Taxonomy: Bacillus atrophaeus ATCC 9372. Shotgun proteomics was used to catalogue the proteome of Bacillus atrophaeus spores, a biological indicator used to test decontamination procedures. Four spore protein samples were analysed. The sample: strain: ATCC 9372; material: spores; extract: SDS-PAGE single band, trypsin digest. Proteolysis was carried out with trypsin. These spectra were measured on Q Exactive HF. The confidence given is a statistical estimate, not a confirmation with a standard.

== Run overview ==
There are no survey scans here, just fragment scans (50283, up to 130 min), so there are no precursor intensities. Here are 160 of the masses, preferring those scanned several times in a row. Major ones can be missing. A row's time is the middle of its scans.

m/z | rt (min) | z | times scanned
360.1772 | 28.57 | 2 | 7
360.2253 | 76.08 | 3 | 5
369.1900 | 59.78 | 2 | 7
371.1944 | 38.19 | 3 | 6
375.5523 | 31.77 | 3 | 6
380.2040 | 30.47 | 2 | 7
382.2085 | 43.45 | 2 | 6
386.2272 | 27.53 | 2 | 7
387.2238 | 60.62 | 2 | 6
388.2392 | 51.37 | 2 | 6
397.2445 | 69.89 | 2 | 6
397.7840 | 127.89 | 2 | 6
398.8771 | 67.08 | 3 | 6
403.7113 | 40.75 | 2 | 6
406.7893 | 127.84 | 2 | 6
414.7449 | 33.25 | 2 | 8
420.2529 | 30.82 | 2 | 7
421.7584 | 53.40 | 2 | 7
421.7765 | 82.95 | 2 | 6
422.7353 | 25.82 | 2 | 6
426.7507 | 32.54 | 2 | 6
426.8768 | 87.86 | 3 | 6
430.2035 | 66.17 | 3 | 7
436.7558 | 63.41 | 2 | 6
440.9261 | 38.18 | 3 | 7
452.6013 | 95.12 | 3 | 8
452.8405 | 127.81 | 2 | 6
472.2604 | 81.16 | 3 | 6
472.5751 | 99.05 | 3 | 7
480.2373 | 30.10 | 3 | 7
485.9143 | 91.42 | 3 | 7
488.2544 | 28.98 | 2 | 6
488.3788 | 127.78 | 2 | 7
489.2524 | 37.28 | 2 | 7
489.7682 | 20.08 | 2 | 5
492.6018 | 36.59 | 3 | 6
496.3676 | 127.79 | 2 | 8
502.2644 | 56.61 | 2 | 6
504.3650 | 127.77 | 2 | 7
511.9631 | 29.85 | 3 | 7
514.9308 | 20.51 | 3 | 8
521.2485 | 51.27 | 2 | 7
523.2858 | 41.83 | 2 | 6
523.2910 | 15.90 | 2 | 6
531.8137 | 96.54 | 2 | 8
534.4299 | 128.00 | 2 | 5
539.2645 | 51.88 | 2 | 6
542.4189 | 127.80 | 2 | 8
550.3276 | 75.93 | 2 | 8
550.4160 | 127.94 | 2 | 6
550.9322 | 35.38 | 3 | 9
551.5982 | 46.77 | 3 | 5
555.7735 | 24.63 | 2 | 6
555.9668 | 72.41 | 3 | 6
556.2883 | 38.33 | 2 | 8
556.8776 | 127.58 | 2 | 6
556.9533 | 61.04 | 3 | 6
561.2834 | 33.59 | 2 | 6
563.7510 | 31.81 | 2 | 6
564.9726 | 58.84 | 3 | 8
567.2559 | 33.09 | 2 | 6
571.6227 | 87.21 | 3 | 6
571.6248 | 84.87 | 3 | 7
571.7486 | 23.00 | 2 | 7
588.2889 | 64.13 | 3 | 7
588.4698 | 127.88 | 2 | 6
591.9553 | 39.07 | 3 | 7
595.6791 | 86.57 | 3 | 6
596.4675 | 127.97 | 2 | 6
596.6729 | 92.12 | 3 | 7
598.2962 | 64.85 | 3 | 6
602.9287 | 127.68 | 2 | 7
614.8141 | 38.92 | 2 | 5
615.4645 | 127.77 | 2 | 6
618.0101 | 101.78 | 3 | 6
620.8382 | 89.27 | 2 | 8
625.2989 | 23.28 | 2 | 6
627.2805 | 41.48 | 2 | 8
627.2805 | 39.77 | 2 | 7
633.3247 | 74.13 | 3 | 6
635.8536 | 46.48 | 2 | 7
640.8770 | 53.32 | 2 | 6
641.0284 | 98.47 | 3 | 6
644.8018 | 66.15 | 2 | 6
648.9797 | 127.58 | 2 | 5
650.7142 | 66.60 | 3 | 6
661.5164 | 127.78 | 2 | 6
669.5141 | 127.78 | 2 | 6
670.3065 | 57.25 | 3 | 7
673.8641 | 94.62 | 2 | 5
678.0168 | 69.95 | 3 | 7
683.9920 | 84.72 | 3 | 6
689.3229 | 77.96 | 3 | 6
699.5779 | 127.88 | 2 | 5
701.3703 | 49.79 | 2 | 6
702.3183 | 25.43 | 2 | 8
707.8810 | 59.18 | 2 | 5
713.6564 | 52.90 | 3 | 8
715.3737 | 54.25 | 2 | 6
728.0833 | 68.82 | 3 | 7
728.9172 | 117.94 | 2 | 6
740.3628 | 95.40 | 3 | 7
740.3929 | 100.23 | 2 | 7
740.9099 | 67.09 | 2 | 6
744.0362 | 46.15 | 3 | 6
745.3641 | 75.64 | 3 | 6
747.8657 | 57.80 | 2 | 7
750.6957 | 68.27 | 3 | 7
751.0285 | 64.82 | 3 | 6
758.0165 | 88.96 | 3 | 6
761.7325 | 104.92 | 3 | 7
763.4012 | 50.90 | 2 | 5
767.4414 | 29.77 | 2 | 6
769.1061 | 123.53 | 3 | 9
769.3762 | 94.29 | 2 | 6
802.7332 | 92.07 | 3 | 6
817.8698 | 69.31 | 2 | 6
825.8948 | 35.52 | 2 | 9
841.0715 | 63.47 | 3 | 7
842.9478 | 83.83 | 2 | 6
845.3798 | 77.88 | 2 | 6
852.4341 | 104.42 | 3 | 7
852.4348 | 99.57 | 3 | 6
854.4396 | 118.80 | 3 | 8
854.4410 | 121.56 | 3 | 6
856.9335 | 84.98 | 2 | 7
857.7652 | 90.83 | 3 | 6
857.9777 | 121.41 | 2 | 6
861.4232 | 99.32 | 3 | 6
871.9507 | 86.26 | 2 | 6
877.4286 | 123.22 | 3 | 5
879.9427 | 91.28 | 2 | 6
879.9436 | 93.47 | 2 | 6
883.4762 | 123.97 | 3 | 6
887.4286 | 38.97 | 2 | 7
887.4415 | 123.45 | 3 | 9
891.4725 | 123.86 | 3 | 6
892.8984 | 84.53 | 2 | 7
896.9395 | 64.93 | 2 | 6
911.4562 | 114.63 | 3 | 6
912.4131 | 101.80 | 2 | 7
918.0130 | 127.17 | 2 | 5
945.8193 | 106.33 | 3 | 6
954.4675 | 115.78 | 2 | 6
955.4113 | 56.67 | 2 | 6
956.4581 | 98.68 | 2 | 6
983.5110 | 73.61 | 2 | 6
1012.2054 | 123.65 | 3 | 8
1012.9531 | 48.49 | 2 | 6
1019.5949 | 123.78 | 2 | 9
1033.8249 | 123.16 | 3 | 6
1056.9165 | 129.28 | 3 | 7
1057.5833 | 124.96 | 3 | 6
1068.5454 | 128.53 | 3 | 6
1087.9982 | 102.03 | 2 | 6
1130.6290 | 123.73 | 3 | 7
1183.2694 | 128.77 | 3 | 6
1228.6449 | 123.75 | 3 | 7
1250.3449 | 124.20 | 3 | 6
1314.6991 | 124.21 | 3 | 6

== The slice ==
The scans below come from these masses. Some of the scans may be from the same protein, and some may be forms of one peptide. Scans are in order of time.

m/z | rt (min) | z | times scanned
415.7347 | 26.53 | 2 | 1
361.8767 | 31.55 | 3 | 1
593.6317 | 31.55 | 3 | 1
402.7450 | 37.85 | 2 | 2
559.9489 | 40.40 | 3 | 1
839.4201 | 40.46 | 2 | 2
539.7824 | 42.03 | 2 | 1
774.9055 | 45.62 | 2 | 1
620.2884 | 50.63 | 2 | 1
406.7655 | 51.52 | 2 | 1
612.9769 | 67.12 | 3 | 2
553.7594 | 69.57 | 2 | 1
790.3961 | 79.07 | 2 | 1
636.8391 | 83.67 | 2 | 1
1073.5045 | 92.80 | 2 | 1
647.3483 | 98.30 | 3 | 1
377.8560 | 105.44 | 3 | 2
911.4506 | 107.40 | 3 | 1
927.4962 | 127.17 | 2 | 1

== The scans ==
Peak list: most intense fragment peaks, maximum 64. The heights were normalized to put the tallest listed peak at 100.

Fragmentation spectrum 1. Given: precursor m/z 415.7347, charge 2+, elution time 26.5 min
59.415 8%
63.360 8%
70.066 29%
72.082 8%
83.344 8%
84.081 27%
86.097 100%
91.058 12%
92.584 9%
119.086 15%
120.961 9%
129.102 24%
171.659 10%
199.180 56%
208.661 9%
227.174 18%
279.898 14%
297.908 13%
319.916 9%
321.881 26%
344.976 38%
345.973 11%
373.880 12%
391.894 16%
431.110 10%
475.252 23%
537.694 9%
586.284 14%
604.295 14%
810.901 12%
Peak labels: imm L/I (86.10), a2 (199.18), imm P (70.07), imm K-NH3 (84.08), y1-H2O (129.10), y5 (475.25), b2 (227.17), y6 (604.30), y6-H2O (586.28)
Sequence: LIEPSSGK
Probability correct: 0.90

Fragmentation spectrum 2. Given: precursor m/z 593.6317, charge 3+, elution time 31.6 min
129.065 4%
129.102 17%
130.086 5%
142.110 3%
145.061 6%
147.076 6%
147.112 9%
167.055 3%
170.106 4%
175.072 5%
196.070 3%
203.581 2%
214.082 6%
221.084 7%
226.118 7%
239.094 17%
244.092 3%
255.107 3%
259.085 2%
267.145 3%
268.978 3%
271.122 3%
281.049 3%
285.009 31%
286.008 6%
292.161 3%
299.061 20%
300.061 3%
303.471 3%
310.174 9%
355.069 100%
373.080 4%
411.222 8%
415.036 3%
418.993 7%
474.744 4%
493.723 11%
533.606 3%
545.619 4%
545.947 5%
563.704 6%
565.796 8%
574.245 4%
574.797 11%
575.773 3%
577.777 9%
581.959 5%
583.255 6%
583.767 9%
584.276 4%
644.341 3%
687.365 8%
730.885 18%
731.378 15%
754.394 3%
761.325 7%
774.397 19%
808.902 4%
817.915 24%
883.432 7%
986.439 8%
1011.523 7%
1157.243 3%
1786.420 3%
Peak labels: y14^2 (817.92), y13^2 (774.40), y12^2 (730.89), y1-H2O (129.10), y1 (147.11), y2 (310.17), y3 (411.22), y11^2 (687.37), y7 (883.43), y8 (1011.52), b3-H2O (214.08), b2 (145.06), y2-NH3^2 (147.08), y1-NH3 (130.09), y14-H2O^2 (808.90), y6 (754.39)
Sequence: GSSSSSFKKEETITYK
Probability correct: 0.99

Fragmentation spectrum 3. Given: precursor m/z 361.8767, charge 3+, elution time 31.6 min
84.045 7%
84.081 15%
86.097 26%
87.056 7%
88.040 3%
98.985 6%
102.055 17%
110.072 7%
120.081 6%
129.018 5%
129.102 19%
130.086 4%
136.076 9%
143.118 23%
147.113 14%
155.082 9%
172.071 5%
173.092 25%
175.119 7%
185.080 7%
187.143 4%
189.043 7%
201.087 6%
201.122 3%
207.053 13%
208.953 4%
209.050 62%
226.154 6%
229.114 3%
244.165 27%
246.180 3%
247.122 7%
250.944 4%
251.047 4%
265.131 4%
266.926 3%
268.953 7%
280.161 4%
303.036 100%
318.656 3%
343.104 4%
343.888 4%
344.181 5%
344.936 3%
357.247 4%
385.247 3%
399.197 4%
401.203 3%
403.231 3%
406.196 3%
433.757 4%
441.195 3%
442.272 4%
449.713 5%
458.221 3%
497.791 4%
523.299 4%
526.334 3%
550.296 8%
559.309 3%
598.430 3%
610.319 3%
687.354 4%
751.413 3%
Peak labels: y2 (244.17), imm L/I (86.10), a2 (173.09), y1-H2O (129.10), imm E (102.06), imm K-NH3 (84.08), y1 (147.11), imm N (87.06), imm E-H2O (84.05), y2-H2O (226.15), b2 (201.09), y9-H2O^2 (497.79), y1-NH3 (130.09), y8^2 (442.27), y3 (357.25), y8-NH3^2 (433.76), int. NGNI (399.20), y7^2 (385.25), y5 (598.43)
Sequence: AENGNIKIPK
Probability correct: 0.99

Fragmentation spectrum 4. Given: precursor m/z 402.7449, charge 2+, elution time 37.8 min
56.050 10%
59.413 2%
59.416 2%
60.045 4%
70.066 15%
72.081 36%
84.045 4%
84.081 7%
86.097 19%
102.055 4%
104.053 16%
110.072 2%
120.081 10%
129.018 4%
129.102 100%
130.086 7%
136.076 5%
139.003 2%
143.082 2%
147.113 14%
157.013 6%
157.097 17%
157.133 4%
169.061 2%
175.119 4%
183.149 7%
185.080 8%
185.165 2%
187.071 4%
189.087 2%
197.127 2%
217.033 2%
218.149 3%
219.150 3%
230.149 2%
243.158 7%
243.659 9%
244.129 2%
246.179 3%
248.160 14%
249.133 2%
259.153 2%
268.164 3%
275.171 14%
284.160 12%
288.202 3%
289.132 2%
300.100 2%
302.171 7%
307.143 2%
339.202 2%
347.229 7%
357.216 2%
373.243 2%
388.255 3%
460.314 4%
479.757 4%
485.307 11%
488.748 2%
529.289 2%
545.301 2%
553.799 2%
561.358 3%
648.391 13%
Peak labels: a2 (129.10), imm V (72.08), imm L/I (86.10), b2 (157.10), y1 (147.11), y2 (248.16), y6 (648.39), int. STL-H2O (284.16), imm K-NH3 (84.08), int. STL (302.17), y1-NH3 (130.09), y3 (347.23), y4 (460.31), imm S (60.05), y5 (561.36), y2-H2O (230.15), int. ST (189.09), b3 (244.13)
Sequence: GVSTLVTK
Probability correct: 0.99

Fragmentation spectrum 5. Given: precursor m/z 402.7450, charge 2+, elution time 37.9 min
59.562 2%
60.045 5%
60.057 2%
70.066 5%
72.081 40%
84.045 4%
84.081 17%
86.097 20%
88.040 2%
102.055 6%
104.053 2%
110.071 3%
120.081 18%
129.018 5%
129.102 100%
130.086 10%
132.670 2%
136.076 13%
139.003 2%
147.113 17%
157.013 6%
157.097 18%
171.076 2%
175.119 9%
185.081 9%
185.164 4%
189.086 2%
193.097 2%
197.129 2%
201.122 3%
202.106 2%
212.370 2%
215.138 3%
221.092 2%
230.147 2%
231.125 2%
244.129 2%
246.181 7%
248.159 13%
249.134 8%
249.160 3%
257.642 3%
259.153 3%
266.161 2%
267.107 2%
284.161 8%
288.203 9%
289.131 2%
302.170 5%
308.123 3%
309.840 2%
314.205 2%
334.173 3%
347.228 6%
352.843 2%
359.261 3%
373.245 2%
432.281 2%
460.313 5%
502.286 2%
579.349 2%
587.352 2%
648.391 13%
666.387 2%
Same precursor as scan 4 and at about the same time. Shared peaks include scan 4's b2, b3, y1, y2, y3, y4 and y6.
Peak labels: a2 (129.10), imm V (72.08), imm L/I (86.10), b2 (157.10), y1 (147.11), imm K-NH3 (84.08), y6 (648.39), y2 (248.16), y1-NH3 (130.09), int. STL-H2O (284.16), y3 (347.23), int. STL (302.17), imm S (60.05), y4 (460.31), int. TL (215.14), int. VT (201.12), int. TL-H2O (197.13), int. ST (189.09), b3 (244.13), int. ST-H2O (171.08), int. TLV (314.21), y2-H2O (230.15)
Sequence: GVSTLVTK
Probability correct: 0.99

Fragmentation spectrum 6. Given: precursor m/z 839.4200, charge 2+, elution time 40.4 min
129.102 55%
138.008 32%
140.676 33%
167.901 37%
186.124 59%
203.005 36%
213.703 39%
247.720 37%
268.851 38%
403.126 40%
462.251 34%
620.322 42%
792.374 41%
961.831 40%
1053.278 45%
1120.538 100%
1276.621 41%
Peak labels: y11 (1120.54), b2 (186.12), y1-H2O (129.10), y6 (620.32), y13 (1276.62), y8 (792.37), y4 (462.25)
Sequence: GKTDGVTNIGDGTSVEK
Probability correct: 0.90

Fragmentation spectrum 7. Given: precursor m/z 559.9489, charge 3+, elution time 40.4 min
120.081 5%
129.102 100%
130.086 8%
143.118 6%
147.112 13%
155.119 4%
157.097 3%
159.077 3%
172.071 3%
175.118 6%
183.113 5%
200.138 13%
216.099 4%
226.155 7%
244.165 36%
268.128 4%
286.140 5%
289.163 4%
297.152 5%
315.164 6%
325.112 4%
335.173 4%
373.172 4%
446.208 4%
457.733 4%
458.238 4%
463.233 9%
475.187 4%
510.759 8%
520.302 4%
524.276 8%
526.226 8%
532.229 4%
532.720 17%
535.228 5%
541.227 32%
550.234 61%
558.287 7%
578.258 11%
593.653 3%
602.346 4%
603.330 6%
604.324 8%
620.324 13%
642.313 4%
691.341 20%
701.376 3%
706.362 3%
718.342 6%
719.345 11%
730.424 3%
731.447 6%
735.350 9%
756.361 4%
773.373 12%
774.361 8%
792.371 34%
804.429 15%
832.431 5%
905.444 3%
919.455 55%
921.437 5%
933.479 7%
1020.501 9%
Peak labels: y1-H2O (129.10), y8 (792.37), y6 (620.32), y1 (147.11), b8 (773.37), y7 (735.35), y1-NH3 (130.09), y8-H2O (774.36), b6 (558.29), b7-NH3 (642.31)
Sequence: GKTDGVTNIGDGTSVEK
Probability correct: 0.90

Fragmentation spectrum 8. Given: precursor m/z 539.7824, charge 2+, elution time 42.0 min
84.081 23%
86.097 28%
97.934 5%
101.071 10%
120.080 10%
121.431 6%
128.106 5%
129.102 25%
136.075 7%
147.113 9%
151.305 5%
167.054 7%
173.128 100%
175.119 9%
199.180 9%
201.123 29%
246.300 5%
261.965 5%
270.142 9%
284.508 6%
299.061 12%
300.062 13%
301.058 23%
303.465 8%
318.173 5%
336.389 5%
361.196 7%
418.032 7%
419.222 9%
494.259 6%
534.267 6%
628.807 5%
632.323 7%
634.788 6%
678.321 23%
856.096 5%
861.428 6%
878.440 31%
Peak labels: a2 (173.13), y8 (878.44), b2 (201.12), imm L/I (86.10), y1-H2O (129.10), y6 (678.32), imm K-NH3 (84.08), imm Q (101.07), y1 (147.11), y4 (419.22), b3-H2O (270.14), y3 (318.17)
Sequence: TVSIMQTNGK
Probability correct: 0.99

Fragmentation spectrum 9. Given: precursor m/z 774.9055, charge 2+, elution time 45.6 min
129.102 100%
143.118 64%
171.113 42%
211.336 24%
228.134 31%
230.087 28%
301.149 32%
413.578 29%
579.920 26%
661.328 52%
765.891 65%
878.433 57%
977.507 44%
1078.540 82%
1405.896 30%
Peak labels: y1-H2O (129.10), y10 (1078.54), precursor-H2O^2 (765.89), a2 (143.12), y8 (878.43), y9 (977.51), b2 (171.11), y3-NH3 (301.15), b3 (228.13)
Sequence: AVGDKTVSIMQTNGK
Probability correct: 0.90

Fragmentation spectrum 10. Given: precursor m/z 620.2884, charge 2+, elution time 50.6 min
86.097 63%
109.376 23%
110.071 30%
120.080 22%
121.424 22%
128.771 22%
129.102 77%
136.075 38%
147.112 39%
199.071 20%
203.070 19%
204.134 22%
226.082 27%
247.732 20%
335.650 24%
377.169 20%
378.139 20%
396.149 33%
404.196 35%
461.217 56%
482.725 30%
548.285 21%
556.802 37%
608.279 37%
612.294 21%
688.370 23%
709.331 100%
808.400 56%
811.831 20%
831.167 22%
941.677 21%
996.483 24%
Peak labels: y6 (709.33), y1-H2O (129.10), y4 (461.22), y7 (808.40), y1 (147.11), y5 (608.28), y3 (404.20), b2-H2O (226.08), y9 (996.48), imm F (120.08)
Sequence: ENSTVTFGPC(+57.02)K
Probability correct: 0.99

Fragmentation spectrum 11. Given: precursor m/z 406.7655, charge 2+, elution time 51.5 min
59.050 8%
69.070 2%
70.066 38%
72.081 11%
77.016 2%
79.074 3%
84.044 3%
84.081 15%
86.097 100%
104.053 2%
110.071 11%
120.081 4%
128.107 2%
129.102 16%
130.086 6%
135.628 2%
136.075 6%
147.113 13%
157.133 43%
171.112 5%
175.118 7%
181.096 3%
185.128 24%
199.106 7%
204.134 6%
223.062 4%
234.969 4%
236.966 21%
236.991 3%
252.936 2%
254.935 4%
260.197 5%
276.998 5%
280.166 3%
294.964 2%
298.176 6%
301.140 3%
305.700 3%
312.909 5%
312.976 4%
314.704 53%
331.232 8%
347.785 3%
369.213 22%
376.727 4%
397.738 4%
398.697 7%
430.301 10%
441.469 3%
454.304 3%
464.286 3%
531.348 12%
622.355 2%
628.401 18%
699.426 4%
Peak labels: imm L/I (86.10), y6^2 (314.70), a2 (157.13), imm P (70.07), b2 (185.13), int. APTV (369.21), y6 (628.40), y1-H2O (129.10), imm K-NH3 (84.08), y1 (147.11), y5 (531.35), imm V (72.08), y4 (430.30), y3 (331.23), int. PT (199.11), int. PTV (298.18), y1-NH3 (130.09), int. VA (171.11), y2 (260.20), int. PTV-H2O (280.17), y6-H2O^2 (305.70), int. PT-H2O (181.10), b5-H2O (464.29)
Sequence: IAPTVALK
Probability correct: 0.99

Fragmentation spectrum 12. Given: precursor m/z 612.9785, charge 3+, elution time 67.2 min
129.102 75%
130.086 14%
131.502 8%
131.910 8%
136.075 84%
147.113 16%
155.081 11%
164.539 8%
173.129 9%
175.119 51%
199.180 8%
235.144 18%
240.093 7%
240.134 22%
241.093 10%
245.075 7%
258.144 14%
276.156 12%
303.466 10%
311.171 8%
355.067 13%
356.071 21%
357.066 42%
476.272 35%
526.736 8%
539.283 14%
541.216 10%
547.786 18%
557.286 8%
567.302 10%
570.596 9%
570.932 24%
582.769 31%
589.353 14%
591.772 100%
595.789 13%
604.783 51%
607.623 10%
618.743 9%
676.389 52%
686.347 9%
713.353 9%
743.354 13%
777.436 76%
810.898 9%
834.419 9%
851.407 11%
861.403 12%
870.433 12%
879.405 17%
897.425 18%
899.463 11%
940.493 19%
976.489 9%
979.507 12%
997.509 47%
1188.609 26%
Peak labels: imm Y (136.08), y7 (777.44), y1-H2O (129.10), y6 (676.39), y9 (997.51), y4 (476.27), b2-H2O (240.13), y8 (940.49), b9 (897.43), y10^2 (547.79), b9-H2O (879.41), y1 (147.11), b5-H2O (539.28), b2 (258.14), y5 (589.35), y1-NH3 (130.09), b7 (743.35), y2 (276.16), y9-H2O (979.51), int. GP (155.08), y11-H2O^2 (567.30), b6 (686.35), b5 (557.29), b3-H2O (311.17), int. DE (245.08)
Sequence: EKAIDEGPGYTSISLEK
Probability correct: 0.99

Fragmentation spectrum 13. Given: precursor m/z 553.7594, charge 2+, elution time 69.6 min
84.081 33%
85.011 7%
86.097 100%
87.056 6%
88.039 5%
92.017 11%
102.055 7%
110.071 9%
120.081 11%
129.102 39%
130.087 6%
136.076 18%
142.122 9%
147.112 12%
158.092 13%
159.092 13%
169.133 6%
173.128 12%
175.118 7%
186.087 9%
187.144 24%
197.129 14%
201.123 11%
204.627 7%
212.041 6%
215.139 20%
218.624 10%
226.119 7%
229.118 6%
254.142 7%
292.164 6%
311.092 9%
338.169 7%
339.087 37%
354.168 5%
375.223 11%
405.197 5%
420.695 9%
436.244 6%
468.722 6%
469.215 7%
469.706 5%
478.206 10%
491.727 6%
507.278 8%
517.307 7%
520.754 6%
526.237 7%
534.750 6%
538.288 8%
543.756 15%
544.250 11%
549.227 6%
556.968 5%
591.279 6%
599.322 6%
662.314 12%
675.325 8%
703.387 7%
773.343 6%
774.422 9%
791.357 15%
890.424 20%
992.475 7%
Peak labels: y1-H2O (129.10), imm K-NH3 (84.08), y8 (890.42), y1 (147.11), imm F (120.08), imm H (110.07), y1-NH3 (130.09), imm D (88.04)
Sequence: TDAVHSSFDK
Probability correct: 0.60
Could also be: something unlisted, probability 0.40
Likely interfering peptide: LTVEAWEEK, charge 2, m/z 552.78; its peaks: b2 (215.14), y3 (405.20), y4 (591.28), y5 (662.31), y6 (791.36)

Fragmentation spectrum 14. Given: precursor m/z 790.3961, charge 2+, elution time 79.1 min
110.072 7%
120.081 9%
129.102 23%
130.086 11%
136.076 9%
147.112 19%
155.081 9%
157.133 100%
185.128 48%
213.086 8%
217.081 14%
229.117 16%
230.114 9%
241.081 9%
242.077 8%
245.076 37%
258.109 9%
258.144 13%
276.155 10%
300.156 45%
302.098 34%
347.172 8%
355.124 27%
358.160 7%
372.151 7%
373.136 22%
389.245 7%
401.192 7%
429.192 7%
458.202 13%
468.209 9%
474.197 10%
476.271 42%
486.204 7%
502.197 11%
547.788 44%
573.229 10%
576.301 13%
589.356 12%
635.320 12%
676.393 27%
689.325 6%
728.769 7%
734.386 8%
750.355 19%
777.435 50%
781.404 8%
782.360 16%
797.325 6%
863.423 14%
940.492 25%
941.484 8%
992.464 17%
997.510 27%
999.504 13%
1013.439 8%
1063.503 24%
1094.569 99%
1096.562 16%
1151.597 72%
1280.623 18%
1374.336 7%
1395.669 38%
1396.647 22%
Compared with scan 12, this peptide measures about 257.14 Da lighter. Shared peaks include scan 12's y2, y4, y5, y6, y7, y8, y9 and y10^2. Moved by the same mass: that scan's b5 to 300.16 (b3 here).
Peak labels: a2 (157.13), y10 (1094.57), y11 (1151.60), y7 (777.44), b2 (185.13), b3 (300.16), y10^2 (547.79), y4 (476.27), y13 (1395.67), int. DE (245.08), int. DEG (302.10), y6 (676.39), y9 (997.51), y8 (940.49), y1-H2O (129.10), y1 (147.11), y12 (1280.62), int. ID (229.12), int. DE-CO (217.08), y11^2 (576.30), y2-H2O (258.14), y5 (589.36), y1-NH3 (130.09), y2 (276.16), b5-H2O (468.21), int. GP (155.08), imm Y (136.08), precursor-H2O^2 (781.40), int. IDE (358.16), b4 (429.19), y3 (389.25), y13-H2O^2 (689.33)
Sequence: AIDEGPGYTSISLEK
Probability correct: 0.99
Likely interfering peptide: QENFAEEVM(+15.99)NQVK, charge 2, m/z 791.37; its peaks: b2 (258.11), b3 (372.15), y5 (635.32), y6 (734.39), y7 (863.42), y8 (992.46), y9 (1063.50)

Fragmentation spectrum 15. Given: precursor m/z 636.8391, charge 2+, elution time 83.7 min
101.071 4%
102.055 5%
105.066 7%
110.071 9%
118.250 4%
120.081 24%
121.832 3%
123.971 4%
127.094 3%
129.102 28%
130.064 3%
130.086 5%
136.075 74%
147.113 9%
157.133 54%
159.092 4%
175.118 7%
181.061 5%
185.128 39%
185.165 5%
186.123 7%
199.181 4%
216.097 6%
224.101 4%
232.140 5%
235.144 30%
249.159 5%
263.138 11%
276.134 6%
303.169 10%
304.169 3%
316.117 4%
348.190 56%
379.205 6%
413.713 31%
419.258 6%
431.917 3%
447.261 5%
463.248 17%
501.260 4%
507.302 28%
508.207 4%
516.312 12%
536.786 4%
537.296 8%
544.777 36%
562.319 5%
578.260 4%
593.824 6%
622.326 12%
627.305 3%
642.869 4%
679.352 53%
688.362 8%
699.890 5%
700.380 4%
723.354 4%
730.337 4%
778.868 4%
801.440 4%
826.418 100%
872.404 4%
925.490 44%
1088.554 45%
Peak labels: y7 (826.42), imm Y (136.08), b3 (348.19), a2 (157.13), y6 (679.35), y9 (1088.55), y8 (925.49), b2 (185.13), y9^2 (544.78), y7^2 (413.71), int. YV-CO (235.14), y4 (507.30), imm F (120.08), y8^2 (463.25), y5 (622.33), int. YV (263.14), y1 (175.12), y3 (379.21), b4 (447.26), y2 (232.14)
Sequence: AIYVFGDKFGR
Probability correct: 0.99

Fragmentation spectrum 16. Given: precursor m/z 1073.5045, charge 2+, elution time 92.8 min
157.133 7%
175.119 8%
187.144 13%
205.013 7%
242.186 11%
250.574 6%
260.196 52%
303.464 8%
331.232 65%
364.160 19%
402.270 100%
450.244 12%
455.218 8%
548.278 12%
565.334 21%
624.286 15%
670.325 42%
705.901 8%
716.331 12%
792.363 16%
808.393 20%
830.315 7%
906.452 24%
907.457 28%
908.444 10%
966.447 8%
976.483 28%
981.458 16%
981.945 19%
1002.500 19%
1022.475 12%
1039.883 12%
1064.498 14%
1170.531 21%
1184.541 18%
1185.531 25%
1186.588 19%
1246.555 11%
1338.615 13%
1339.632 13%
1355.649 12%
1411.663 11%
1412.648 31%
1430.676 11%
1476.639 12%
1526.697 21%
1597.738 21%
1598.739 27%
Peak labels: none made
Sequence: no confident match

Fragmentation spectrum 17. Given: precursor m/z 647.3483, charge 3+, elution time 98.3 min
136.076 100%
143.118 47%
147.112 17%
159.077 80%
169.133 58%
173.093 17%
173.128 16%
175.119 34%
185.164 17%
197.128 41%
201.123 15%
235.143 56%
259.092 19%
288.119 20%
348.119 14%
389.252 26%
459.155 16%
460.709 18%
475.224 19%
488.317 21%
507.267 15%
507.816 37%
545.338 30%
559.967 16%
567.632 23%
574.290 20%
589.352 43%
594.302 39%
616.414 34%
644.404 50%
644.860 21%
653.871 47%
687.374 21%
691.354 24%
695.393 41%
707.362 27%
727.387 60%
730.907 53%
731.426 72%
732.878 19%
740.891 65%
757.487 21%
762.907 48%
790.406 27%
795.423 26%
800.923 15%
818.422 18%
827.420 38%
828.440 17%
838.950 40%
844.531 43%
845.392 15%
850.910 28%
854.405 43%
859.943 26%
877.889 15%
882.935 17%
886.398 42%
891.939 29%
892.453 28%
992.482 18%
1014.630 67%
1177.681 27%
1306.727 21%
Peak labels: imm Y (136.08), y13^2 (740.89), a2 (235.14), y6 (644.40), y15^2 (838.95), y1 (175.12), y5 (545.34), y12^2 (691.35), y4 (488.32), y7 (757.49)
Sequence: YVPVVDEENHLVGIVTR picked at isotope +1
Probability correct: 0.99

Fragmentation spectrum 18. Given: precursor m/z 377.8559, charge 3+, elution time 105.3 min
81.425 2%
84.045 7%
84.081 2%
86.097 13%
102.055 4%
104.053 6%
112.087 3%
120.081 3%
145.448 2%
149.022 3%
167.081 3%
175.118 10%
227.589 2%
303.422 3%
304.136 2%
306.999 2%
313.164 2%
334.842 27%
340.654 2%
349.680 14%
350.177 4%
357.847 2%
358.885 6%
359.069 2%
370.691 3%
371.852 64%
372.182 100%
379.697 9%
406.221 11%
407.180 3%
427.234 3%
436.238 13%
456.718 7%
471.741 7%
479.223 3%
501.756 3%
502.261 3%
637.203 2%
Peak labels: b3 (372.18), precursor-H2O^3 (371.85), y8^3 (334.84), y1 (175.12), imm E-H2O (84.05), a1 (102.06), b8^2 (479.22), y8^2 M+1 (502.26), y8^2 (501.76), imm R-NH3 (112.09), imm K-NH3 (84.08)
Sequence: ENKRNAEDR
Probability correct: 0.50
Could also be: something unlisted, probability 0.50

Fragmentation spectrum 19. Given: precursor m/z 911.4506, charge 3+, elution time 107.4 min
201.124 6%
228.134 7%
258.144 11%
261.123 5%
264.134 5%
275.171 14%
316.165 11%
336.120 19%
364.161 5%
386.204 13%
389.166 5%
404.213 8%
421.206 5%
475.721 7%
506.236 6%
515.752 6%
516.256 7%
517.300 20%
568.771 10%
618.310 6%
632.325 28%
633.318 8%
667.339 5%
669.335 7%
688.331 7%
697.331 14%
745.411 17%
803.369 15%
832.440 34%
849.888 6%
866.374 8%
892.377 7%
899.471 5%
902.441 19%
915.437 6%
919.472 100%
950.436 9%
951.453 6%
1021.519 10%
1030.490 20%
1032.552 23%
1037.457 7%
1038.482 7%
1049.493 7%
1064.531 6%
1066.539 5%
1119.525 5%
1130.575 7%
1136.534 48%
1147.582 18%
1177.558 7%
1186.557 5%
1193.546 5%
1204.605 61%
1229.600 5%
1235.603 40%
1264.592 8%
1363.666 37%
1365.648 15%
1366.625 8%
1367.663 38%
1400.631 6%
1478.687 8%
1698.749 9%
Peak labels: y8 (919.47), y11 (1204.61), b10 (1136.53), b11 (1235.60), y12 (1367.66), b12 (1363.67), y7 (832.44), y5 (632.33), y9 (1032.55), y4 (517.30), int. YGD (336.12), y8-NH3 (902.44), y10 (1147.58), y6 (745.41), b6 (697.33), y2 (275.17), y3-H2O (386.20), y2-NH3 (258.14), b3-H2O (316.17), b9 (1021.52), b10^2 (568.77), y3 (404.21), y13-NH3 (1478.69), a6 (669.34), int. NL (228.13), b11^2 (618.31), b15^2 (849.89), int. IS (201.12), int. PEH (364.16), int. PNLDVQ (667.34)
Sequence: VSFPEHPNLDVQYGDISSIDLEQK picked at isotope +2
Probability correct: 0.99

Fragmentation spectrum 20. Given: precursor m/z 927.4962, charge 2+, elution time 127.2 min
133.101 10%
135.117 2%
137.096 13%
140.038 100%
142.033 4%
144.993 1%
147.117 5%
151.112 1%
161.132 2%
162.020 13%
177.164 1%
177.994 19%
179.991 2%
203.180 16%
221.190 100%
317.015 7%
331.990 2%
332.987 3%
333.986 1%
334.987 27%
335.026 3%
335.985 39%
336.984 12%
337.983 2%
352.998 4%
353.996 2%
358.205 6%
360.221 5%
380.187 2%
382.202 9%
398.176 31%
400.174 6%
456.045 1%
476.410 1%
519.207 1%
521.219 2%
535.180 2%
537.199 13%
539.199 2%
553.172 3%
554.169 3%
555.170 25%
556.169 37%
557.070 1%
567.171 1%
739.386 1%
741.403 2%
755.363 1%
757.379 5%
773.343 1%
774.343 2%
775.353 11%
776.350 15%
Peak labels: none made
Sequence: KLAEMWAKGLHVEWR
Probability correct: 0.50
Could also be: something unlisted, probability 0.50

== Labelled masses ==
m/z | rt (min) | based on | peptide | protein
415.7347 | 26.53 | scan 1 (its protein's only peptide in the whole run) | LIEPSSGK | Quaternary amine transport ATP-binding protein (A0ABN3ZEI8) (rests on one peptide)
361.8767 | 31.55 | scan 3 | AENGNIKIPK | Ferrichrome ABC transporter ferrichrome-binding lipoprotein (A0ABM5M103)
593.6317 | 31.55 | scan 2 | GSSSSSFKKEETITYK | Ferrichrome ABC transporter ferrichrome-binding lipoprotein (A0ABM5M103)
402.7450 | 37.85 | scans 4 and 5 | GVSTLVTK | Transporter (A0ABM5M204)
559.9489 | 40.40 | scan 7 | GKTDGVTNIGDGTSVEK | Ferrichrome ABC transporter ferrichrome-binding lipoprotein (A0ABM5M103)
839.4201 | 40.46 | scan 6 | GKTDGVTNIGDGTSVEK | Ferrichrome ABC transporter ferrichrome-binding lipoprotein (A0ABM5M103)
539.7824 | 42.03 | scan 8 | TVSIMQTNGK | Ferrichrome ABC transporter ferrichrome-binding lipoprotein (A0ABM5M103)
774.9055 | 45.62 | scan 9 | AVGDKTVSIMQTNGK | Ferrichrome ABC transporter ferrichrome-binding lipoprotein (A0ABM5M103)
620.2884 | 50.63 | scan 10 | ENSTVTFGPC(+57.02)K | Hydrolase subunit antagonist of KipI (A0ABM5M4P7)
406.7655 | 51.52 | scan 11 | IAPTVALK | Ferrichrome ABC transporter ferrichrome-binding lipoprotein (A0ABM5M103)
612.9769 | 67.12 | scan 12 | EKAIDEGPGYTSISLEK | Ferrichrome ABC transporter ferrichrome-binding lipoprotein (A0ABM5M103)
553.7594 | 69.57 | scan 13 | TDAVHSSFDK (uncertain) | Polyketide synthase of type I (A0ABN3Z9G6), if the peptide is right
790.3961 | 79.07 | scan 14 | AIDEGPGYTSISLEK | Ferrichrome ABC transporter ferrichrome-binding lipoprotein (A0ABM5M103)
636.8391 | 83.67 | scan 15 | AIYVFGDKFGR | Ferrichrome ABC transporter ferrichrome-binding lipoprotein (A0ABM5M103)
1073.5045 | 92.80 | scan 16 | unassigned | -
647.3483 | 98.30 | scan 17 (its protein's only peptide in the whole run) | YVPVVDEENHLVGIVTR picked at isotope +1 | Quaternary amine transport ATP-binding protein (A0ABN3ZEI8) (rests on one peptide)
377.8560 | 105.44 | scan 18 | ENKRNAEDR (only a guess) | Polyketide synthase of type I (A0ABN3Z9G6), if the peptide is right
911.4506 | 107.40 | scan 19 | VSFPEHPNLDVQYGDISSIDLEQK picked at isotope +2 | NADH dehydrogenase (A0ABM5M0G5)
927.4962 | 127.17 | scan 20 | KLAEMWAKGLHVEWR (only a guess) | Polyketide synthase of type I (A0ABN3Z9G6), if the peptide is right

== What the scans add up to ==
- Scans 1 and 17: 2 peptides of Quaternary amine transport ATP-binding protein (BATR1942_14850, A0ABN3ZEI8). These scans cover residues 51-58 and 342-358 of its 379 residues.
- Scans 2, 3, 6, 7, 8, 9, 11, 12, 14 and 15: 9 peptides of Ferrichrome ABC transporter ferrichrome-binding lipoprotein (BATR1942_14595, A0ABM5M103). These scans cover residues 32-57, 95-111, 136-143, 187-212 and 231-247 of its 316 residues.